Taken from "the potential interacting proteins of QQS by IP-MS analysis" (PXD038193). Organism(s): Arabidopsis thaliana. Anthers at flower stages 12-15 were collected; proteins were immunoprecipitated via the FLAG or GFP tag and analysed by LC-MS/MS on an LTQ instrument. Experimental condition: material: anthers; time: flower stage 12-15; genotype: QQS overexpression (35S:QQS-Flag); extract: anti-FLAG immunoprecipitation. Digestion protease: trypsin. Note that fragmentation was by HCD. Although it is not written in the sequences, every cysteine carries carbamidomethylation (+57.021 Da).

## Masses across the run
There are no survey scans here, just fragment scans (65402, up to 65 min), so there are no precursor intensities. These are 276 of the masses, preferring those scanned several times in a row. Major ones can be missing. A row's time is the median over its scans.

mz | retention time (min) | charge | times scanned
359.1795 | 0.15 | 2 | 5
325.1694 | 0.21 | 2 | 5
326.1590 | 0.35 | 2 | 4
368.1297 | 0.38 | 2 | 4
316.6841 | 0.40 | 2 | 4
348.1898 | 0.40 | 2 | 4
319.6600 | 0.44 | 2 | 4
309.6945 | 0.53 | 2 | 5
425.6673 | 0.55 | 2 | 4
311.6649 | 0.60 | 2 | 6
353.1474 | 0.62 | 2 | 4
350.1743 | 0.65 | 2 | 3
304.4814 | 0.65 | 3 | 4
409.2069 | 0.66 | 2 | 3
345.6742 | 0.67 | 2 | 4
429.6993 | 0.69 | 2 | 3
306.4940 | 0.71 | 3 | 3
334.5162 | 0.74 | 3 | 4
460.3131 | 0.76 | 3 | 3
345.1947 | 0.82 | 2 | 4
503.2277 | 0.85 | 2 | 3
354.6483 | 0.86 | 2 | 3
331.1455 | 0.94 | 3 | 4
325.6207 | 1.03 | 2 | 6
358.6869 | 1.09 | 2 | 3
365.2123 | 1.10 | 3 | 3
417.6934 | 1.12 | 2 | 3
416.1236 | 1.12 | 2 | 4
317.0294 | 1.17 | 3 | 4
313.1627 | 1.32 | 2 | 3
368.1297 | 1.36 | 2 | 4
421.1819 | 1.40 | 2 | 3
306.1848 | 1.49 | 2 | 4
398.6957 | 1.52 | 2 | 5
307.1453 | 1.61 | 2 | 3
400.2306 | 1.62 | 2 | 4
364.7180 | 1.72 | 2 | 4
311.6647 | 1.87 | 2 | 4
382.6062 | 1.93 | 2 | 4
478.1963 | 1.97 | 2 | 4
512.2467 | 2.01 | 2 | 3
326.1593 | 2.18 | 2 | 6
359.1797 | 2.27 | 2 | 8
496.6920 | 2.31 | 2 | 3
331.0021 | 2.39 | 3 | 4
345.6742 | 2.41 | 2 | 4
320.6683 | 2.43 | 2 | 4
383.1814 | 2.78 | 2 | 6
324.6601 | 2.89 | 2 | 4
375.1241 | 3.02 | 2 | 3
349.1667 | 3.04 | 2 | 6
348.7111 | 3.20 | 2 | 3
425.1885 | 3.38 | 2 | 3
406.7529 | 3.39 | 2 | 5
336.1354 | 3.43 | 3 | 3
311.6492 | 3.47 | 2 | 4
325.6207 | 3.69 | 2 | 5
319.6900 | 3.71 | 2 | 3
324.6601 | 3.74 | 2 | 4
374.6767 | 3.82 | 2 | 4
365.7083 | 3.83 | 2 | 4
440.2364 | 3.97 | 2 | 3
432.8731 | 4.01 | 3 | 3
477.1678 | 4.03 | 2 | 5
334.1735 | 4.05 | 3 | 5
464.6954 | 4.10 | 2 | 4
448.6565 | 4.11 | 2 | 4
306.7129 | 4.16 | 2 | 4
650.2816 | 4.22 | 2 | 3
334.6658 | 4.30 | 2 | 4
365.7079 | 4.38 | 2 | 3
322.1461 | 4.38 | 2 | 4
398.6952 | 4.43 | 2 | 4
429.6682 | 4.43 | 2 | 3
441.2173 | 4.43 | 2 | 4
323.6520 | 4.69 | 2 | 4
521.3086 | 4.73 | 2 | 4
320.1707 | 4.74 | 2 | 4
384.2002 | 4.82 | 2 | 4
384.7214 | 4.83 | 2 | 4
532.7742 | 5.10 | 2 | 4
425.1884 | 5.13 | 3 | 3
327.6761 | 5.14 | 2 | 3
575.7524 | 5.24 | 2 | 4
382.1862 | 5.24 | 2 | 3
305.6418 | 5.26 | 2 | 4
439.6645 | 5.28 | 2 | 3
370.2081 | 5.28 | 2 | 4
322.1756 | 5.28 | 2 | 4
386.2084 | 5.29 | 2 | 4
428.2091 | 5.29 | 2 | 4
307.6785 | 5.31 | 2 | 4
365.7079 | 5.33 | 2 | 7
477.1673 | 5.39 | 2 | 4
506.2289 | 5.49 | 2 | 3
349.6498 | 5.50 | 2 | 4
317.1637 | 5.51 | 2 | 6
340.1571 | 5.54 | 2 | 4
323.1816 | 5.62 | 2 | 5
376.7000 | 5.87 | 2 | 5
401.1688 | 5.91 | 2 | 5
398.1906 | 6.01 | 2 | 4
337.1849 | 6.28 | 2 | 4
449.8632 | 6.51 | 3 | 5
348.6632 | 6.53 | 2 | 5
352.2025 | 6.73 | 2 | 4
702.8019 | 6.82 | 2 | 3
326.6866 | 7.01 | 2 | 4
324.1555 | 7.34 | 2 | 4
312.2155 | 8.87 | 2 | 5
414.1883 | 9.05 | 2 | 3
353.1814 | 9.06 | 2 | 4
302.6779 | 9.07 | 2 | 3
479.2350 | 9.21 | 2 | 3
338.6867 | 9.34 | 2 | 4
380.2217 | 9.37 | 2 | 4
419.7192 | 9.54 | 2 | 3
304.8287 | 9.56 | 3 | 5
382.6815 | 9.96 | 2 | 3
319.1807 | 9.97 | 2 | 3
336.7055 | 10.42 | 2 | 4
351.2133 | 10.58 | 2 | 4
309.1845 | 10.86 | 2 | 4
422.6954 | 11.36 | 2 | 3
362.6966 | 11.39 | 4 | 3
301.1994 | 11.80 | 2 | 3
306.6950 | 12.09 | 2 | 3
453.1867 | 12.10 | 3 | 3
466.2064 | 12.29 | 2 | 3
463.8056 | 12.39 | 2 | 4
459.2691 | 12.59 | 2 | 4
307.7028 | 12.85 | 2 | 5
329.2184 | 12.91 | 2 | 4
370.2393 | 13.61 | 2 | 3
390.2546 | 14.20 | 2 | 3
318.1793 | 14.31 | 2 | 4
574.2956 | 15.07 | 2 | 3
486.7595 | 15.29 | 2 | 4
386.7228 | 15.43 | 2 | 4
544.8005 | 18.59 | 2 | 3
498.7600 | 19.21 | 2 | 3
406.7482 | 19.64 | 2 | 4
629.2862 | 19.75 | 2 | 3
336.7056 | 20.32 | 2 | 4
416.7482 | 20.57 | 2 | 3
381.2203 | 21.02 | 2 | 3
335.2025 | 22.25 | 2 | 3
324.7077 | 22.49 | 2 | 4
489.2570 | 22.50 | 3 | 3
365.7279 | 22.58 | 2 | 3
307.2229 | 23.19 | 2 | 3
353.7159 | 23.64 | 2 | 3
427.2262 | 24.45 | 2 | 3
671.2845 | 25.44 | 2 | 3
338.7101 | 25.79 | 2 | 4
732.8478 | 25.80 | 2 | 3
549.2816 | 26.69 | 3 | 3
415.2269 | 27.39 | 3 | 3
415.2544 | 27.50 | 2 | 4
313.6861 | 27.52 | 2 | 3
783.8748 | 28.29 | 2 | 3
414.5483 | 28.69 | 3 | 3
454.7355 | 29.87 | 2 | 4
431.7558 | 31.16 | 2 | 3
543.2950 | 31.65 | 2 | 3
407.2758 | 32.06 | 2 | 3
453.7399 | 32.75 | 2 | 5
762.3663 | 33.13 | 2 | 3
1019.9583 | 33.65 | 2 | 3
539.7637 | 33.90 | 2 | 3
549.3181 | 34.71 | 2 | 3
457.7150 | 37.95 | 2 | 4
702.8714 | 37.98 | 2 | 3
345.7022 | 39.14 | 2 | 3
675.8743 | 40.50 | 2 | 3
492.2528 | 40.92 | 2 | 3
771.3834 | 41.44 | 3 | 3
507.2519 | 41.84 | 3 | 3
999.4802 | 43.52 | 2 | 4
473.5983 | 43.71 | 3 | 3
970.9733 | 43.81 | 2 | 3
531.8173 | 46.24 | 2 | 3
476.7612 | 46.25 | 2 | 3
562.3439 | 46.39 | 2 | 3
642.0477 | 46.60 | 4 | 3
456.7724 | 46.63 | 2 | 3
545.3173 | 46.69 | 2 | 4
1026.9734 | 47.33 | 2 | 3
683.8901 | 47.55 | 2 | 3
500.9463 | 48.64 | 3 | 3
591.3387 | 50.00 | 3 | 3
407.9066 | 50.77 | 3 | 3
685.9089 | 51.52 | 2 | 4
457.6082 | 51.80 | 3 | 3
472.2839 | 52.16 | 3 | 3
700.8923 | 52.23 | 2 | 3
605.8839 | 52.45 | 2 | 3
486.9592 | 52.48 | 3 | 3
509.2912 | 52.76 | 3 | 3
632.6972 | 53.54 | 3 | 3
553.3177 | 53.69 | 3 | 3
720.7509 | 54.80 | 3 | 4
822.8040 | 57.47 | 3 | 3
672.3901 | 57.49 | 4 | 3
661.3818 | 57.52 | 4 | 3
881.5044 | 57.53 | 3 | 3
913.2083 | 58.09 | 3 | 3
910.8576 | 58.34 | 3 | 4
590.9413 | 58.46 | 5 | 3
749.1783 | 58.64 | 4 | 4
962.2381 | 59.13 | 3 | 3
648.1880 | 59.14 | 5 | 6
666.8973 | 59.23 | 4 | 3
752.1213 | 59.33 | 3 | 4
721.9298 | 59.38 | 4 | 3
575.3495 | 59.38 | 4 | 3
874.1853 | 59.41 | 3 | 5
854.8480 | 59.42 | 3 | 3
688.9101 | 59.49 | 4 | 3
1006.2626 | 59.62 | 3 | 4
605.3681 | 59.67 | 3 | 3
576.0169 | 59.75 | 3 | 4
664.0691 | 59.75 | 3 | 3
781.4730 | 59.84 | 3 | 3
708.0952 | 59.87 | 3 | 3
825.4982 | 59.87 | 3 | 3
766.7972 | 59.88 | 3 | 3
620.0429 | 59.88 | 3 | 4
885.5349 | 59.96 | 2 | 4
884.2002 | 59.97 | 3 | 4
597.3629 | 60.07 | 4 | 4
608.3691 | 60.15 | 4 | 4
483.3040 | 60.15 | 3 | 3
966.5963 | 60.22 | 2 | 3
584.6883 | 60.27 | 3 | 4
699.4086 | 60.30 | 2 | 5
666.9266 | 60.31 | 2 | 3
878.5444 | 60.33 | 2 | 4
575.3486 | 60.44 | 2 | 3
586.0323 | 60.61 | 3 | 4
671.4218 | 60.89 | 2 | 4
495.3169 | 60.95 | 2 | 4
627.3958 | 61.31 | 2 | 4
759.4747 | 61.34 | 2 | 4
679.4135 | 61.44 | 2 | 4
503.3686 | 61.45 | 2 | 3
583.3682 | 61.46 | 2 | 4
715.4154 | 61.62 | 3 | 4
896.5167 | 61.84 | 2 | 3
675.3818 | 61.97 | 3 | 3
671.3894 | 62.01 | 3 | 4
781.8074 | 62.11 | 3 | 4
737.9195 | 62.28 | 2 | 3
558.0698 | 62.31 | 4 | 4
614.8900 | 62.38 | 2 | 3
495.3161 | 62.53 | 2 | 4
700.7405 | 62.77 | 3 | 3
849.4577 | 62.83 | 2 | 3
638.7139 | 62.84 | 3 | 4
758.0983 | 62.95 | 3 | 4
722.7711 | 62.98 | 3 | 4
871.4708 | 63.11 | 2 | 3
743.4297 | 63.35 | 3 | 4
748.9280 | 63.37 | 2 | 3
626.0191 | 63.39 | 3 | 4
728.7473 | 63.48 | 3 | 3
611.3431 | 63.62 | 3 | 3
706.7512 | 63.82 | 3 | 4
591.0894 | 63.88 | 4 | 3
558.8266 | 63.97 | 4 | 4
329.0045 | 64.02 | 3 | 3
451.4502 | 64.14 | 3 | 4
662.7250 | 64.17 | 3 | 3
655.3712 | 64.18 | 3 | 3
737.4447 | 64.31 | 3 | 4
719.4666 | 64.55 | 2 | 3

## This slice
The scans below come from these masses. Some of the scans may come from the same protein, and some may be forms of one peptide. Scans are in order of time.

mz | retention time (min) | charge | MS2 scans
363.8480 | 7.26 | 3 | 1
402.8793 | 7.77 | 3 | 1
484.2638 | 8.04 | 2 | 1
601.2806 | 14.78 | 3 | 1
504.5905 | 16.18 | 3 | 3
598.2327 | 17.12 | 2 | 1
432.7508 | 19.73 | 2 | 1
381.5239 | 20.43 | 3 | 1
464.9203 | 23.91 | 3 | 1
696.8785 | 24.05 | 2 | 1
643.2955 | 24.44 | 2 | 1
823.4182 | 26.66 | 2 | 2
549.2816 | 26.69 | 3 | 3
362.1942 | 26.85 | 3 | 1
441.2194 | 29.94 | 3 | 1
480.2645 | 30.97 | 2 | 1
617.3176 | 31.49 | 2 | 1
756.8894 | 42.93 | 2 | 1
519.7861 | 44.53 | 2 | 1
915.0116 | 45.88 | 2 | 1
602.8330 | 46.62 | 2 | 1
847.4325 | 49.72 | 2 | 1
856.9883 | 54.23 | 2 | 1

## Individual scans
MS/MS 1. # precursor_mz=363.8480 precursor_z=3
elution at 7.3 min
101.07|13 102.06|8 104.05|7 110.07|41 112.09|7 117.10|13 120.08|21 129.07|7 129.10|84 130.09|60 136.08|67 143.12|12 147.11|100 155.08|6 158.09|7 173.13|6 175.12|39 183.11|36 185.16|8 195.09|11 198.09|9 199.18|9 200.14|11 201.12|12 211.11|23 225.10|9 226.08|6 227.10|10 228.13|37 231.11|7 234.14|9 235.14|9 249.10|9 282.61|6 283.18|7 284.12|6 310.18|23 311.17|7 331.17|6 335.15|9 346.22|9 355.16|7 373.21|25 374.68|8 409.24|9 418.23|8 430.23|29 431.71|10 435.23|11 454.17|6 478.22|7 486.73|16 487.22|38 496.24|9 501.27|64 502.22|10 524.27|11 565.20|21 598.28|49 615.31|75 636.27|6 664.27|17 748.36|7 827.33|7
Fragment annotation:
* 147.11 = y1+ +K
* 310.18 = y2+ +Y
* 409.24 = y3+ +V
* 524.27 = y4+ +D
* 331.17 = y5++ +H
* 748.36 = y6+ +S
* 374.68 = y6++
* 431.71 = y7++ +N
* 228.13 = b2+ +VQ
* 129.10 = y1-H2O+
* 130.09 = y1-NH3+
* 486.73 = y8-H2O++
* 487.22 = y8-NH3++
* 211.11 = b2-NH3+
* 664.27 = b6-NH3+
* 200.14 = a2+
* 454.17 = int NSHD
* 101.07 = immonium Q
* 110.07 = immonium H
* 136.08 = immonium Y
Candidate sequences: {"VQNSHDVYK": 0.99}

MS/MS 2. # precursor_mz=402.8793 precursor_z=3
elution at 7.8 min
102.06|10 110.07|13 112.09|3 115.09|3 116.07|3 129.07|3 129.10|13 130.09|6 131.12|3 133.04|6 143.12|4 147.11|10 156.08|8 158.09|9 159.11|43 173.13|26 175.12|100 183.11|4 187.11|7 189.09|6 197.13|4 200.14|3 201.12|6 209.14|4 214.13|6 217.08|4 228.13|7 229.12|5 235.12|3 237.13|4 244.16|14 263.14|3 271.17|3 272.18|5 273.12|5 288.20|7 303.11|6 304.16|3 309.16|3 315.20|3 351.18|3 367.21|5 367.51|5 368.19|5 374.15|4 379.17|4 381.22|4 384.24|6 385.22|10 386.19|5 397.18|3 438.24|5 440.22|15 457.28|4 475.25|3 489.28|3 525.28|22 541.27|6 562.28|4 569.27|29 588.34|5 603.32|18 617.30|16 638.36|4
Fragment annotation:
* 147.11 = y1+ +K
* 381.22 = y3+ +PH
* 438.24 = y4+ +G
* 525.28 = y5+ +S
* 263.14 = y5++
* 638.36 = y6+ +I
* 214.13 = b2+ +RG
* 440.22 = b4+ +PE
* 569.27 = b5+ +E
* 129.10 = y1-H2O+
* 130.09 = y1-NH3+
* 541.27 = a5+
* 379.17 = int SGPH
* 102.06 = immonium E
* 110.07 = immonium H
* 112.09 = immonium R-NH3
Candidate sequences: {"RGPEEISGPHK": 0.99}

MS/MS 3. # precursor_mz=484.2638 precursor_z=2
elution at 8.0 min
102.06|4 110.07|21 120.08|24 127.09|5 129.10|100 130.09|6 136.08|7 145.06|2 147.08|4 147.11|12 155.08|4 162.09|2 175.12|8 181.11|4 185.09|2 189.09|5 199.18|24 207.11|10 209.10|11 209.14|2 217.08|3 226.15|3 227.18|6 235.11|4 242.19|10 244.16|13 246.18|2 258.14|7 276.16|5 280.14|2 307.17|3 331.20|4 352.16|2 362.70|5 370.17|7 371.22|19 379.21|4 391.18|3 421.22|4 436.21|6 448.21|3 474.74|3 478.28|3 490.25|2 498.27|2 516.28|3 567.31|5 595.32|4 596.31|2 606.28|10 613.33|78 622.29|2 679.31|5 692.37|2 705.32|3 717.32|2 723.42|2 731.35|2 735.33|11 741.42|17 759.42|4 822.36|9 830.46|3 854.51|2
Fragment annotation:
* 147.11 = y1+ +K
* 276.16 = y2+ +E
* 391.18 = y3+ +D
* 490.25 = y4+ +V
* 759.42 = y7+ +AVV
* 830.46 = y8+ +A
* 209.10 = b2+ +HA
* 280.14 = b3+ +A
* 379.21 = b4+ +V
* 478.28 = b5+ +V
* 692.37 = b7+ +VD
* 129.10 = y1-H2O+
* 130.09 = y1-NH3+
* 258.14 = y2-H2O+
* 181.11 = a2+
* 102.06 = immonium E
* 110.07 = immonium H
Candidate sequences: {"HAAVVVDEK": 0.99}
Likely co-fragmented peptide: FSEGTSADR, charge 2, m/z 485.22; its peaks: y1+ 175.12, b2+ 235.11, y4+ 448.21, y6+ 606.28, y7+ 735.33, y8+ 822.36

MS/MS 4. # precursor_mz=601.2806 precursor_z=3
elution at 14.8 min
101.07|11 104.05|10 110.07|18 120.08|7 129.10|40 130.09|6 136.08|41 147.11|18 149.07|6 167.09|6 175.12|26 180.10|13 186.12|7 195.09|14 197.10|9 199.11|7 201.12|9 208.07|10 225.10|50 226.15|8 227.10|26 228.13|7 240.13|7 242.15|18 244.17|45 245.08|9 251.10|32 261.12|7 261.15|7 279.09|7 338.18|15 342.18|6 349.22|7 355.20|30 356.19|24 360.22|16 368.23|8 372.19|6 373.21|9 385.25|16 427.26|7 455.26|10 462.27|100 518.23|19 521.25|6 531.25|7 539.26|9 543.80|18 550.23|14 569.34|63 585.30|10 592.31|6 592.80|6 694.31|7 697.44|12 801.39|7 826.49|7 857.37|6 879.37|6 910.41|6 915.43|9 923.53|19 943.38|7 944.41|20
Fragment annotation:
* 147.11 = y1+ +K
* 244.17 = y2+ +P
* 373.21 = y3+ +E
* 801.39 = y7+
* 915.43 = y8+ +N
* 225.10 = b2+ +SH
* 539.26 = b6+
* 129.10 = y1-H2O+
* 130.09 = y1-NH3+
* 226.15 = y2-H2O+
* 355.20 = y3-H2O+
* 521.25 = b6-H2O+
* 261.12 = b6-H2O++
* 197.10 = a2+
* 228.13 = int GGL
* 101.07 = immonium Q
* 110.07 = immonium H
* 120.08 = immonium F
* 136.08 = immonium Y
Candidate sequences: {"SHGGLSYGQNGSHFEPK": 0.90}

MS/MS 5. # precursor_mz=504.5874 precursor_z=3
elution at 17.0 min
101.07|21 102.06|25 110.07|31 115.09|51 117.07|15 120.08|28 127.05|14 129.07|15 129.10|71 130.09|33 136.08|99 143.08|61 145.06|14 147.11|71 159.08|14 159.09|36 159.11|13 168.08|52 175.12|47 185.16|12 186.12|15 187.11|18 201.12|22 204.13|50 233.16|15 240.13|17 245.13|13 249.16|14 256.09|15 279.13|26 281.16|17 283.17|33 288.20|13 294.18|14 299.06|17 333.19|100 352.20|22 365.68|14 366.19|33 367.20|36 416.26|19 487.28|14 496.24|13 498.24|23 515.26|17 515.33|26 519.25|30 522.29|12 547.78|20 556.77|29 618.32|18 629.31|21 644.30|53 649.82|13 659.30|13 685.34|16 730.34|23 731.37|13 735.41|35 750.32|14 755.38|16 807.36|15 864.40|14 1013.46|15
Fragment annotation:
* 175.12 = y1+ +R
* 519.25 = y5+
* 618.32 = y6+ +V
* 755.38 = y7+ +H
* 1013.46 = y9+ +EE
* 556.77 = y10++ +V
* 649.82 = y12++ +SV
* 685.34 = y13++ +A
* 143.08 = b2+ +AA
* 115.09 = a2+
* 186.12 = a3+
* 102.06 = immonium E
* 110.07 = immonium H
Candidate sequences: {"AAASVVEEHVSGAER": 0.99}

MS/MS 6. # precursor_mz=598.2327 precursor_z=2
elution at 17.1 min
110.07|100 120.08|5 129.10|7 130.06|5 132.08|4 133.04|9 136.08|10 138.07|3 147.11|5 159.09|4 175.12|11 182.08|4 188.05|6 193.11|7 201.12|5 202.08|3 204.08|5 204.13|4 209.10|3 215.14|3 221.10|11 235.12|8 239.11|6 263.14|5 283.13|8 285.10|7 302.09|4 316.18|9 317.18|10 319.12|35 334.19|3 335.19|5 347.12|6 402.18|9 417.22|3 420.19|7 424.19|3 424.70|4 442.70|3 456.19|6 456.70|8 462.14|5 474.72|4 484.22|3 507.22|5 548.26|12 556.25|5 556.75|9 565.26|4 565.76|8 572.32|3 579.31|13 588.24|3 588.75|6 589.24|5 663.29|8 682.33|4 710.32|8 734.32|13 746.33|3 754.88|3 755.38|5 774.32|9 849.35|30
Fragment annotation:
* 175.12 = y1+ +R
* 417.22 = y3+ +NQ
* 548.26 = y4+ +M
* 663.29 = y5+ +D
* 734.32 = y6+ +A
* 849.35 = y7+ +D
* 347.12 = b2+ +CW
* 462.14 = b3+ +D
* 133.04 = a1+
* 319.12 = a2+
* 159.09 = immonium W
Candidate sequences: {"CWDADMNQR": 0.99}

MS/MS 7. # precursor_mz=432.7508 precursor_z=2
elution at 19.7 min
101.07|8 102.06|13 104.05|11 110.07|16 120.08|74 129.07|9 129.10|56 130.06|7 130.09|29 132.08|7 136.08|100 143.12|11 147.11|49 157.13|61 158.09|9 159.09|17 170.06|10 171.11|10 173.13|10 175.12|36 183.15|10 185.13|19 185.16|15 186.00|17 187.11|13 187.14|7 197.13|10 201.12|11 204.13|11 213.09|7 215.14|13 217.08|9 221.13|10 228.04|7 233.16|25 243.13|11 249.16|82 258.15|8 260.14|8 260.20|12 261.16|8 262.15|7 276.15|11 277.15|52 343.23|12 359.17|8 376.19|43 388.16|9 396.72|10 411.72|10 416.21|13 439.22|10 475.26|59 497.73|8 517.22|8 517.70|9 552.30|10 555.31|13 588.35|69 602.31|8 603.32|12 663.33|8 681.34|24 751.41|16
Fragment annotation:
* 175.12 = y1+ +R
* 262.15 = y2+ +S
* 376.19 = y4+ +GG
* 475.26 = y5+ +V
* 588.35 = y6+ +I
* 751.41 = y7+ +Y
* 277.15 = b2+ +LY
* 158.09 = y1-NH3+
* 359.17 = y4-NH3+
* 249.16 = a2+
* 136.08 = immonium Y
Candidate sequences: {"LYIVGGSR": 0.99}

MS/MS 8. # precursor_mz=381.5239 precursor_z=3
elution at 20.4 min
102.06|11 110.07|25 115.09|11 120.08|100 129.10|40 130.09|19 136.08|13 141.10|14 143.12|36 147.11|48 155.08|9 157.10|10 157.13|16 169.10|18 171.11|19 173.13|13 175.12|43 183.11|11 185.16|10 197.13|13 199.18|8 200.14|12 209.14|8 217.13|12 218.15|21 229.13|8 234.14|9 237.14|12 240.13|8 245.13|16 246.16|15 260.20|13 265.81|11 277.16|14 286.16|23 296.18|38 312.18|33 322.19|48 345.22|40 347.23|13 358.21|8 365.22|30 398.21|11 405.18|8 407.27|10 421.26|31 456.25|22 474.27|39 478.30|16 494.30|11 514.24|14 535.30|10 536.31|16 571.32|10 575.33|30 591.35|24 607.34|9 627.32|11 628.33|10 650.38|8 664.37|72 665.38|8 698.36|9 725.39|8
Fragment annotation:
* 175.12 = y1+ +R
* 312.18 = y2+ +H
* 514.24 = y4+ +SD
* 627.32 = y5+ +I
* 698.36 = y6+ +A
* 398.21 = y7++ +P
* 265.81 = y7+++
* 102.06 = a1+
* 110.07 = immonium H
* 120.08 = immonium F
Candidate sequences: {"EAFPAISDHR": 0.99}

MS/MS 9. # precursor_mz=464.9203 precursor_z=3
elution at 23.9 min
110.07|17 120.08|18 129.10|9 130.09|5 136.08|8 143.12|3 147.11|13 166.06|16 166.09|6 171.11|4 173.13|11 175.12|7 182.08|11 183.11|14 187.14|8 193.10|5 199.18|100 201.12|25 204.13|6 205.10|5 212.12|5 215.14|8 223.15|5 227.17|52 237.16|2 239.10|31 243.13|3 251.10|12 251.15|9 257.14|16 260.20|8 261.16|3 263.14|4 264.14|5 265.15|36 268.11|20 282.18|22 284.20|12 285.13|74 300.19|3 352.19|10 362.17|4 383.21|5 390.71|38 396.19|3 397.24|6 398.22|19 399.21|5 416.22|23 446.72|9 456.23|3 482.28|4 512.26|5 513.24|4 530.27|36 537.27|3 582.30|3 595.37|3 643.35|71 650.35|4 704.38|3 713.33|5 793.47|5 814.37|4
Fragment annotation:
* 175.12 = y1+ +R
* 383.21 = y3+ +HA
* 482.28 = y4+ +V
* 595.37 = y5+ +L
* 793.47 = y7+ +PT
* 397.24 = y7++
* 227.17 = b2+ +LL
* 199.18 = a2+
* 110.07 = immonium H
Candidate sequences: {"LLEEDPTLVHAR": 0.99}

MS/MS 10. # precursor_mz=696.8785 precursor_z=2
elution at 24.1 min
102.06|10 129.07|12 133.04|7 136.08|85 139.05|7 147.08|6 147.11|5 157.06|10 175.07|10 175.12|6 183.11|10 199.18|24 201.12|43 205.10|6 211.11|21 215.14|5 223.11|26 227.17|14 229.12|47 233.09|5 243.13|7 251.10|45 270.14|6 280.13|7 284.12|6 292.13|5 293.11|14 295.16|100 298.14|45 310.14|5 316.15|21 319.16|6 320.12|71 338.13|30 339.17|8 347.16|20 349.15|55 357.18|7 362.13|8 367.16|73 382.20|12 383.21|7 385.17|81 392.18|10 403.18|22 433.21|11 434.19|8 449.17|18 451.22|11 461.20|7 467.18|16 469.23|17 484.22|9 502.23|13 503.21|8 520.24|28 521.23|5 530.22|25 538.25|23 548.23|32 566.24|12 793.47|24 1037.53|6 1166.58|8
The same neutral mass as scan 9, in a different charge state and at about the same time. The peaks in common include that scan's b2+, y1+, y3+ and y7+.
Fragment annotation:
* 175.12 = y1+ +R
* 383.21 = y3+ +HA
* 793.47 = y7+
* 1037.53 = y9+ +ED
* 1166.58 = y10+ +E
* 227.17 = b2+ +LL
* 199.18 = a2+
* 102.06 = immonium E
Candidate sequences: {"LLEEDPTLVHAR": 0.90}

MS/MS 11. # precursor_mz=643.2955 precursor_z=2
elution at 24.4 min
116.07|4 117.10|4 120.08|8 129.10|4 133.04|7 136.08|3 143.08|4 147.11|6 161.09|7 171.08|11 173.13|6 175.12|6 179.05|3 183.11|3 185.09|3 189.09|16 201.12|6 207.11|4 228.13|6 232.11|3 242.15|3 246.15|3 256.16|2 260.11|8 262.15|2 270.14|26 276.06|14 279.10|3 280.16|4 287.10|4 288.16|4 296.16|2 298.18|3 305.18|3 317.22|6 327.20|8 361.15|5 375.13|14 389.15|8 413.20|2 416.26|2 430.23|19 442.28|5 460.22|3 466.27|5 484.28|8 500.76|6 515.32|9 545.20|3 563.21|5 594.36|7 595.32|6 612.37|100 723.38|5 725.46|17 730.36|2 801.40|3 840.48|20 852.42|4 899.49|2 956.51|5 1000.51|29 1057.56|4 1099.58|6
Fragment annotation:
* 175.12 = y1+ +R
* 262.15 = y2+ +S
* 595.32 = y5+ +GYL
* 723.38 = y6+ +Q
* 852.42 = y7+ +E
* 287.10 = b3+ +DGN
* 563.21 = b5+ +FE
* 545.20 = b5-H2O+
* 120.08 = immonium F
* 136.08 = immonium Y
Candidate sequences: {"DGNFEQGYLSR": 0.90}
Likely co-fragmented peptide: LNTGGGTEIGPLR, charge 2, m/z 642.85; its peaks: b2+ 228.13, y4+ 442.28, y9+ 899.49, y10+ 956.51, y11+ 1057.56

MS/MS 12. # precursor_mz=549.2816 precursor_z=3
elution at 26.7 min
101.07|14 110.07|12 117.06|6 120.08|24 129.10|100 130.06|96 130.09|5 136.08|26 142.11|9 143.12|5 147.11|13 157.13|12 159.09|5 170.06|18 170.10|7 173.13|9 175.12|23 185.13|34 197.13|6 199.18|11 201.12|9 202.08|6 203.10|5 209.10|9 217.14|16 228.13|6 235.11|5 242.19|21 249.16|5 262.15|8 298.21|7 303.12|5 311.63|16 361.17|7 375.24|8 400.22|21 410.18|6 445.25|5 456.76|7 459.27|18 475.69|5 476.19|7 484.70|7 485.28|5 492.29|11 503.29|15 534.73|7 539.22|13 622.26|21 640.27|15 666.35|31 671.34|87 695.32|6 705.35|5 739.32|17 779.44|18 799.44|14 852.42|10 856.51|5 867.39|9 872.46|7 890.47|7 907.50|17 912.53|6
Fragment annotation:
* 175.12 = y1+ +R
* 262.15 = y2+ +S
* 375.24 = y3+ +L
* 503.29 = y4+ +Q
* 666.35 = y5+ +Y
* 779.44 = y6+ +L
* 907.50 = y7+ +Q
* 209.10 = b2+ +HA
* 410.18 = b4+ +SN
* 539.22 = b5+ +E
* 640.27 = b6+ +T
* 867.39 = b8+ +VQ
* 485.28 = y4-H2O+
* 890.47 = y7-NH3+
* 445.25 = y7-H2O++
* 622.26 = b6-H2O+
* 311.63 = b6-H2O++
* 361.17 = b7-H2O++
* 101.07 = immonium Q
* 110.07 = immonium H
* 136.08 = immonium Y
Candidate sequences: {"HASNETVQLYQLSR": 0.99}

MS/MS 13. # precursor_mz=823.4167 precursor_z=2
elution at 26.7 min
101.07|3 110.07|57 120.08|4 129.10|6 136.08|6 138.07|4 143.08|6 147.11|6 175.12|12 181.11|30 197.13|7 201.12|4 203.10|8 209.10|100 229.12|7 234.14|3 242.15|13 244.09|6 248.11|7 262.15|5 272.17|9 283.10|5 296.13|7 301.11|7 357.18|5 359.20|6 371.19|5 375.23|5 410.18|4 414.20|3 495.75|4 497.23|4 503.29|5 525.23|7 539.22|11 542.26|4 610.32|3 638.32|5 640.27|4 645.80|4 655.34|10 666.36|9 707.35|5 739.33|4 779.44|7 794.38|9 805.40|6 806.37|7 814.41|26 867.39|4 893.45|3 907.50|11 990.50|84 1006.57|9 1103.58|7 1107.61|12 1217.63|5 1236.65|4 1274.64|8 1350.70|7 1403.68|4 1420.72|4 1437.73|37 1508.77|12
Same neutral mass as scan 12, in a different charge state and at about the same time. The peaks in common include that scan's b8+, y1+, y2+, y3+, y4+, y5+, y6+ and y7+.
Fragment annotation:
* 175.12 = y1+ +R
* 262.15 = y2+ +S
* 375.23 = y3+ +L
* 503.29 = y4+ +Q
* 666.36 = y5+ +Y
* 779.44 = y6+ +L
* 907.50 = y7+ +Q
* 1006.57 = y8+ +V
* 1107.61 = y9+ +T
* 1236.65 = y10+ +E
* 1350.70 = y11+ +N
* 1437.73 = y12+ +S
* 1508.77 = y13+ +A
* 209.10 = b2+ +HA
* 296.13 = b3+ +S
* 410.18 = b4+ +N
* 539.22 = b5+ +E
* 640.27 = b6+ +T
* 739.33 = b7+ +V
* 867.39 = b8+ +Q
* 610.32 = y10-NH3++
* 1420.72 = y12-NH3+
* 181.11 = a2+
* 814.41 = p-H2O++
* 201.12 = int TV
* 242.15 = int QL
* 244.09 = int NE
* 101.07 = immonium Q
* 110.07 = immonium H
* 136.08 = immonium Y
Candidate sequences: {"HASNETVQLYQLSR": 0.99}

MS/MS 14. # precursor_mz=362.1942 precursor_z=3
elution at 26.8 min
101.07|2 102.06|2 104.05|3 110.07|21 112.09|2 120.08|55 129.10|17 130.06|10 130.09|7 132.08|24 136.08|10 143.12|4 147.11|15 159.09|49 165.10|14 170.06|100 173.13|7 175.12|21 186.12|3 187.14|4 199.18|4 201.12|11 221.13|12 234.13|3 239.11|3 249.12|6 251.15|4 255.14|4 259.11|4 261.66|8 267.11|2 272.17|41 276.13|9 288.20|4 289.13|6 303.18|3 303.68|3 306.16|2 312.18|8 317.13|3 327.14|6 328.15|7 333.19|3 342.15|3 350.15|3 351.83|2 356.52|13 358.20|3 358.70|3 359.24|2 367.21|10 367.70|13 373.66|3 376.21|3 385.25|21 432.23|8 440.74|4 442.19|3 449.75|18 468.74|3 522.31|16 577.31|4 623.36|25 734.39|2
Fragment annotation:
* 175.12 = y1+ +R
* 272.17 = y2+ +P
* 385.25 = y3+ +L
* 522.31 = y4+ +H
* 261.66 = y4++
* 623.36 = y5+ +T
* 312.18 = y5++
* 376.21 = y6++ +Q
* 449.75 = y7++ +F
* 255.14 = y2-NH3+
* 303.18 = y5-H2O++
* 734.39 = y6-NH3+
* 367.21 = y6-H2O++
* 367.70 = y6-NH3++
* 440.74 = y7-H2O++
* 342.15 = b5-NH3++
* 306.16 = a2+
* 356.52 = p-NH3+++
* 239.11 = int TH
* 251.15 = int HL
* 276.13 = int FQ
* 101.07 = immonium Q
* 110.07 = immonium H
* 112.09 = immonium R-NH3
* 120.08 = immonium F
* 159.09 = immonium W
Candidate sequences: {"WFQTHLPR": 0.99}

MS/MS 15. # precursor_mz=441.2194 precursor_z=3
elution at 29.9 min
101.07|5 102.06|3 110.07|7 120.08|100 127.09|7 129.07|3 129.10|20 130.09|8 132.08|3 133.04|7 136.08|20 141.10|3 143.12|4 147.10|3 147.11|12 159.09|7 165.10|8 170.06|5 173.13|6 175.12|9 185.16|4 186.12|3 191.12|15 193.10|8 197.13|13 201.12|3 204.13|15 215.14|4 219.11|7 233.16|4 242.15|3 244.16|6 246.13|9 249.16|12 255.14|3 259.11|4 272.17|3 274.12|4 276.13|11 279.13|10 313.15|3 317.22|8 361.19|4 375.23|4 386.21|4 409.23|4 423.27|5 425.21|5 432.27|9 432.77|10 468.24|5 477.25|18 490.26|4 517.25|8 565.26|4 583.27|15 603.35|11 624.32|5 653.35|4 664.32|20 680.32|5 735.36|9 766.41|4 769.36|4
Fragment annotation:
* 147.11 = y1+ +K
* 204.13 = y2+ +G
* 317.22 = y3+ +L
* 477.25 = y4+ +C
* 624.32 = y5+ +F
* 361.19 = y6++ +P
* 129.10 = y1-H2O+
* 130.09 = y1-NH3+
* 186.12 = y2-H2O+
* 468.24 = b4-H2O+
* 583.27 = b5-H2O+
* 680.32 = b6-H2O+
* 102.06 = a1+
* 215.14 = a2+
* 120.08 = immonium F
* 133.04 = immonium C(cam)
Candidate sequences: {"EIKDDPFCLGK": 0.99}

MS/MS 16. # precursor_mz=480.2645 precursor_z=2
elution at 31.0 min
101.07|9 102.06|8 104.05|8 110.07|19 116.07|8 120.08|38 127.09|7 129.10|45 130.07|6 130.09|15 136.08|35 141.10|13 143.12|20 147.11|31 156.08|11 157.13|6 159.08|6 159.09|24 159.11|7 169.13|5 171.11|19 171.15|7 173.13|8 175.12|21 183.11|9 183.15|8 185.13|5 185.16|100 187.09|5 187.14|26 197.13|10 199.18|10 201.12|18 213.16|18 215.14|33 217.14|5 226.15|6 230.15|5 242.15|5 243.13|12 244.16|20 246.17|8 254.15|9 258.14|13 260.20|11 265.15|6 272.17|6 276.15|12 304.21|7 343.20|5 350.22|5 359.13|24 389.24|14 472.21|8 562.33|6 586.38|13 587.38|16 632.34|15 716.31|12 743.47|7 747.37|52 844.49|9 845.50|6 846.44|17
Fragment annotation:
* 147.11 = y1+ +K
* 276.15 = y2+ +E
* 389.24 = y3+ +L
* 632.34 = y5+ +GW
* 747.37 = y6+ +D
* 846.44 = y7+ +V
* 213.16 = b2+ +LV
* 129.10 = y1-H2O+
* 130.09 = y1-NH3+
* 258.14 = y2-H2O+
* 185.16 = a2+
* 359.13 = int DGW
* 102.06 = immonium E
* 159.09 = immonium W
Candidate sequences: {"LVDGWLEK": 0.99}

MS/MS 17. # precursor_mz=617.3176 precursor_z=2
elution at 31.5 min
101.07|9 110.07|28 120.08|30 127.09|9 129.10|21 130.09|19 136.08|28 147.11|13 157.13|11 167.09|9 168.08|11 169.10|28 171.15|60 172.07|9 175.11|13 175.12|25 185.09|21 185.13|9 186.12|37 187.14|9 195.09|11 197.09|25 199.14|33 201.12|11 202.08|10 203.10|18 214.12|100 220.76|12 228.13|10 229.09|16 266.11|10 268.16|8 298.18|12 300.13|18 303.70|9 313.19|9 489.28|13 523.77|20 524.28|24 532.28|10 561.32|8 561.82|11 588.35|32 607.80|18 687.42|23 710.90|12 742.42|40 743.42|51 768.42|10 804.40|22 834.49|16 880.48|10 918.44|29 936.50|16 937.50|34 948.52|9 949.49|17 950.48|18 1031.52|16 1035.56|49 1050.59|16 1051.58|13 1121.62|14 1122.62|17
Fragment annotation:
* 175.12 = y1+ +R
* 489.28 = y4+ +NVT
* 804.40 = y6+ +WE
* 918.44 = y7+ +N
* 1031.52 = y8+ +L
* 203.10 = b2+ +TT
* 185.09 = b2-H2O+
* 298.18 = b3-H2O+
* 175.11 = a2+
Candidate sequences: {"TTLNWENVTR": 0.90}
Likely co-fragmented peptide: VVSNFVAQTIR, charge 2, m/z 617.35; its peaks: b2+ 199.14, y5+ 588.35, y6+ 687.42, y7+ 834.49, y9+ 1035.56

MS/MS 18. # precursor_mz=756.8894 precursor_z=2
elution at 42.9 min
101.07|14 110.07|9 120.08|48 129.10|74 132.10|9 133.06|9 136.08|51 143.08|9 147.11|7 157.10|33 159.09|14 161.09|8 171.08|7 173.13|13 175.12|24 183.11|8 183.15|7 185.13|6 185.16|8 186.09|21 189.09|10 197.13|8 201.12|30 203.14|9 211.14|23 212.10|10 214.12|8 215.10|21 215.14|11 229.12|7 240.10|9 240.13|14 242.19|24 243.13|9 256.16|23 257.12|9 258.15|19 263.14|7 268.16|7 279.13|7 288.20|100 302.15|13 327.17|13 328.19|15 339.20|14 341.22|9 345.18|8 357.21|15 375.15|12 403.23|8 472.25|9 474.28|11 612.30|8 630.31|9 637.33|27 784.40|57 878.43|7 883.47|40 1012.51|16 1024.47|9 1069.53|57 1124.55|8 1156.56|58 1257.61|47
Fragment annotation:
* 175.12 = y1+ +R
* 288.20 = y2+ +L
* 403.23 = y3+ +D
* 637.33 = y5+ +YA
* 784.40 = y6+ +F
* 883.47 = y7+ +V
* 1012.51 = y8+ +E
* 1069.53 = y9+ +G
* 1156.56 = y10+ +S
* 1257.61 = y11+ +T
* 157.10 = b2+ +VG
* 256.16 = b3+ +V
* 357.21 = b4+ +T
* 630.31 = b7+ +SGE
* 339.20 = b4-H2O+
* 612.30 = b7-H2O+
* 129.10 = a2+
* 161.09 = int TS-CO
* 171.08 = int TS-H2O
* 173.13 = int VT-CO
* 183.11 = int VT-H2O
* 189.09 = int TS
* 201.12 = int VT
* 229.12 = int EV
* 240.13 = int GVT-H2O
* 258.15 = int GVT
* 345.18 = int GVTS
* 375.15 = int TSGE
* 120.08 = immonium F
* 136.08 = immonium Y
Candidate sequences: {"VGVTSGEVFYADLR": 0.99}

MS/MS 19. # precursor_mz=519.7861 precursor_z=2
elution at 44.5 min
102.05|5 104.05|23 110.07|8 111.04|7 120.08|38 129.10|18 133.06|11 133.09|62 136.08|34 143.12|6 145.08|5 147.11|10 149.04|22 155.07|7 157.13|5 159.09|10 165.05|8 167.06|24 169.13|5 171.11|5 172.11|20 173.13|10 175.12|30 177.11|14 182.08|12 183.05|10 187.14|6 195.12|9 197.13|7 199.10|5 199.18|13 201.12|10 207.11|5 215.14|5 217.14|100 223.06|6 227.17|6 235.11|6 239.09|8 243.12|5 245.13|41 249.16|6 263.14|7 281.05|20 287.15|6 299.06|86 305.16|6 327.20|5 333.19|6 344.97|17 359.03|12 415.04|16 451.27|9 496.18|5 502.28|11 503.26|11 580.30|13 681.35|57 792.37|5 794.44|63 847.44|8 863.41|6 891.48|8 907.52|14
Fragment annotation:
* 175.12 = y1+ +R
* 451.27 = y3+ +YL
* 580.30 = y4+ +E
* 681.35 = y5+ +T
* 794.44 = y6+ +I
* 907.52 = y7+ +L
* 245.13 = b2+ +ML
* 217.14 = a2+
* 102.05 = immonium E
* 104.05 = immonium M
* 136.08 = immonium Y
Candidate sequences: {"MLITEYLR": 0.99}

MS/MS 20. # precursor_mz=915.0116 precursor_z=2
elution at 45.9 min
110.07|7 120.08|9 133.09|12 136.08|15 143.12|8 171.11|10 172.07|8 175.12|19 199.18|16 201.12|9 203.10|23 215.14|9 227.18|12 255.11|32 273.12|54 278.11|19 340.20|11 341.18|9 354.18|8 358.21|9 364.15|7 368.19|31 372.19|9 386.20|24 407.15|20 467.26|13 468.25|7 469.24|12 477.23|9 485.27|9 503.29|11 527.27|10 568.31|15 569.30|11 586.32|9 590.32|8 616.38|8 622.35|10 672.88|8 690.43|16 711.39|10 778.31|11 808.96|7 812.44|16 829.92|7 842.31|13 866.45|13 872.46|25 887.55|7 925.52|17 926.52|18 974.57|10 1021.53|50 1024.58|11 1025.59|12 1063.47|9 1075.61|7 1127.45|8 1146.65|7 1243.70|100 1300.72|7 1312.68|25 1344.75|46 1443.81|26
Fragment annotation:
* 175.12 = y1+ +R
* 503.29 = y5+
* 616.38 = y6+ +L
* 974.57 = y10+
* 1075.61 = y11+ +T
* 1146.65 = y12+ +A
* 1243.70 = y13+ +P
* 622.35 = y13++
* 1344.75 = y14+ +T
* 672.88 = y14++
* 1443.81 = y15+ +V
* 172.07 = b2+ +GN
* 273.12 = b3+ +T
* 386.20 = b4+ +I
* 485.27 = b5+ +V
* 586.32 = b6+ +T
* 255.11 = b3-H2O+
* 368.19 = b4-H2O+
* 467.26 = b5-H2O+
* 468.25 = b5-NH3+
* 568.31 = b6-H2O+
* 569.30 = b6-NH3+
* 358.21 = a4+
* 143.12 = int LG-CO
* 171.11 = int LG
* 199.18 = int IL-CO
* 201.12 = int VT
* 215.14 = int TI
* 227.18 = int IL
Candidate sequences: {"GNTIVTPATSGTILGGITR": 0.99}

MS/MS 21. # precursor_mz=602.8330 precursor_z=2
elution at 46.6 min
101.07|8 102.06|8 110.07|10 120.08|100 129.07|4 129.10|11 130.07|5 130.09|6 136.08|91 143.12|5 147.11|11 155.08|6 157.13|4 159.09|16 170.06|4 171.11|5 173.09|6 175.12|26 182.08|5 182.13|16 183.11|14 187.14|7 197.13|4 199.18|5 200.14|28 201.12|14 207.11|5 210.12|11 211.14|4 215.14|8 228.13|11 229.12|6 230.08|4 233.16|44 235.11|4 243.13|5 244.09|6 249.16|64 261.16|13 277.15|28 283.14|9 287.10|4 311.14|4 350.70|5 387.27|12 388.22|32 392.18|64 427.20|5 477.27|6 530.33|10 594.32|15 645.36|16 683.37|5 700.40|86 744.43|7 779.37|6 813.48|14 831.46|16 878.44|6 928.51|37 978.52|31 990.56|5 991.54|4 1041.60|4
Fragment annotation:
* 175.12 = y1+ +R
* 387.27 = y3+ +VL
* 700.40 = y6+ +PTD
* 350.70 = y6++
* 813.48 = y7+ +I
* 928.51 = y8+ +D
* 1041.60 = y9+ +L
* 277.15 = b2+ +YL
* 392.18 = b3+ +D
* 683.37 = y6-NH3+
* 249.16 = a2+
* 594.32 = p-NH3++
* 201.12 = int LD-CO
* 211.14 = int IP
* 229.12 = int LD
* 136.08 = immonium Y
Candidate sequences: {"YLDIPTDVLR": 0.99}

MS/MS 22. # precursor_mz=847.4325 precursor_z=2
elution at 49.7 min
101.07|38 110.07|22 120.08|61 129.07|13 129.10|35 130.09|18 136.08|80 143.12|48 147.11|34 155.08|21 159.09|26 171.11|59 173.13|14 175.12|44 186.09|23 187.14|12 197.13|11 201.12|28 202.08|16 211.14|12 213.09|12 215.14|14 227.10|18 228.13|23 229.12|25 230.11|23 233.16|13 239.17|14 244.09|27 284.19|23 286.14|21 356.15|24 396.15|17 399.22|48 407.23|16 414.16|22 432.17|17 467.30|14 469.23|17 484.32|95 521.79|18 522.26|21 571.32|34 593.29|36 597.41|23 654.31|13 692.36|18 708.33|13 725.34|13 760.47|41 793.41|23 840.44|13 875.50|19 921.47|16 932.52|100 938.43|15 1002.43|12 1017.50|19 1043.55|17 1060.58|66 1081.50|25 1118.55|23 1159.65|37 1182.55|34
Fragment annotation:
* 147.11 = y1+ +K
* 407.23 = y3+ +M(ox)I
* 522.26 = y4+ +D
* 593.29 = y5+ +A
* 692.36 = y6+ +V
* 793.41 = y7+ +T
* 921.47 = y8+ +Q
* 1081.50 = y9+ +C
* 1182.55 = y10+ +T
* 171.11 = b2+ +GL
* 284.19 = b3+ +L
* 399.22 = b4+ +D
* 129.10 = y1-H2O+
* 130.09 = y1-NH3+
* 1017.50 = y9-CH4SO+
* 1118.55 = y10-CH4SO+
* 143.12 = a2+
* 286.14 = int VAD
* 101.07 = immonium Q
Candidate sequences: {"GLLDLTCQTVADM(ox)IK": 0.99}

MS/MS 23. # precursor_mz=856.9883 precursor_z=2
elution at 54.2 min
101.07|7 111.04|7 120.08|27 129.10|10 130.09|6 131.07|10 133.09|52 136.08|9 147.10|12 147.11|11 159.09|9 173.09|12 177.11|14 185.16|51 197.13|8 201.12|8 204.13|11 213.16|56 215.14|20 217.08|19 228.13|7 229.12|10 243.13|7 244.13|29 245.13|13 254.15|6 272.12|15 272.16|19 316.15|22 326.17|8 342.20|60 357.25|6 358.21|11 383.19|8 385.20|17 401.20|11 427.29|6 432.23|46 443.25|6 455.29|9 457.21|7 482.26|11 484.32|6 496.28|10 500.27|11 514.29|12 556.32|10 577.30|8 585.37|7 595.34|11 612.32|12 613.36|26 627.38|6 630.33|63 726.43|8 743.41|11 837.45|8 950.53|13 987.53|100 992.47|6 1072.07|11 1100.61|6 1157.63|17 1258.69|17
Fragment annotation:
* 147.11 = y1+ +K
* 204.13 = y2+ +G
* 432.23 = y4+ +PM
* 630.33 = y6+ +PT
* 743.41 = y7+ +L
* 987.53 = y9+ +PF
* 1100.61 = y10+ +I
* 1157.63 = y11+ +G
* 1258.69 = y12+ +T
* 213.16 = b2+ +LV
* 342.20 = b3+ +E
* 455.29 = b4+ +I
* 613.36 = b6+ +TG
* 129.10 = y1-H2O+
* 130.09 = y1-NH3+
* 612.32 = y6-H2O+
* 595.34 = b6-H2O+
* 185.16 = a2+
* 427.29 = a4+
* 197.13 = int IT-H2O
* 201.12 = int VE-CO
* 215.14 = int IT
* 229.12 = int VE
* 243.13 = int EI
* 245.13 = int PF
* 358.21 = int IPF
* 401.20 = int EITG
* 443.25 = int VEIT
* 120.08 = immonium F
Candidate sequences: {"LVEITGIPFLPTPMGK": 0.99}
Likely co-fragmented peptide: TAVAQDDISGDGTTSTVIFIGELMK, charge 3, m/z 857.09; its peaks: b2+ 173.09, b3+ 272.16, y5+ 577.30, y7+ 837.45, y8+ 950.53

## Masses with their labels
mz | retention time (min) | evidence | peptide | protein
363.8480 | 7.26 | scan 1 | VQNSHDVYK | VIK
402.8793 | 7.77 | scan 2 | RGPEEISGPHK | HACL
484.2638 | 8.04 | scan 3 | HAAVVVDEK | At5g04420 (Q9LZ83)
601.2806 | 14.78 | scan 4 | SHGGLSYGQNGSHFEPK | VIK
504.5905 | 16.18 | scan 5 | AAASVVEEHVSGAER | BCAT1
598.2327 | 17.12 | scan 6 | CWDADMNQR | VIK
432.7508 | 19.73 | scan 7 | LYIVGGSR | At5g04420 (Q9LZ83)
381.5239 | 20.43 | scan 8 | EAFPAISDHR | At5g04420 (Q9LZ83)
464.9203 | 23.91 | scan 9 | LLEEDPTLVHAR | VIK
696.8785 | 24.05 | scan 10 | LLEEDPTLVHAR | VIK
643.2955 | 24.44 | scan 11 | DGNFEQGYLSR | BCAT1
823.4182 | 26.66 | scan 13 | HASNETVQLYQLSR | MPC1
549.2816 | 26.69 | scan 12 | HASNETVQLYQLSR | MPC1
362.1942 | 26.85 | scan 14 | WFQTHLPR | KIN11
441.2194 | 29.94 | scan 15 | EIKDDPFCLGK | HACL
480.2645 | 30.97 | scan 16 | LVDGWLEK | AT3g04650/F7O18_13 (Q9SR09)
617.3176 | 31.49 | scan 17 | TTLNWENVTR | At5g41330
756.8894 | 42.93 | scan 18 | VGVTSGEVFYADLR | At5g41330
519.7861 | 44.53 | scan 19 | MLITEYLR | VIK
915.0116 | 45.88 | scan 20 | GNTIVTPATSGTILGGITR | BCAT1
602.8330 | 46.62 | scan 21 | YLDIPTDVLR | HACL
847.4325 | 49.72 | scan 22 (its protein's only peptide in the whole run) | GLLDLTCQTVADM(ox)IK | SKP1B (rests on one peptide)
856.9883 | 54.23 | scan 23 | LVEITGIPFLPTPMGK | HACL

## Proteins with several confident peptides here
- Scans 1, 4, 6, 9, 10 and 19: 5 peptides of Serine/threonine-protein kinase VIK (VIK, Q9XI87). These scans cover residues 56-67, 125-141, 234-241, 314-322 and 402-410 of its 438 residues.
- Scans 2, 15, 21 and 23: 4 peptides of 2-hydroxyacyl-CoA lyase (HACL, Q9LF46). These scans cover residues 165-174, 239-254, 337-347 and 493-503 of its 572 residues.
- Scans 3, 7 and 8: 3 peptides of At5g04420 (T32M21_20, Q9LZ83). These scans cover residues 38-54 and 97-106 of its 514 residues.
- Scans 5, 11 and 20: 3 peptides of Branched-chain-amino-acid aminotransferase 1, mitochondrial (BCAT1, Q93Y32). These scans cover residues 30-44, 75-85 and 278-296 of its 384 residues.
- Scans 17 and 18: 2 peptides of BTB/POZ domain-containing protein At5g41330 (At5g41330, Q9FN67). These scans cover residues 196-205 and 328-341 of its 458 residues.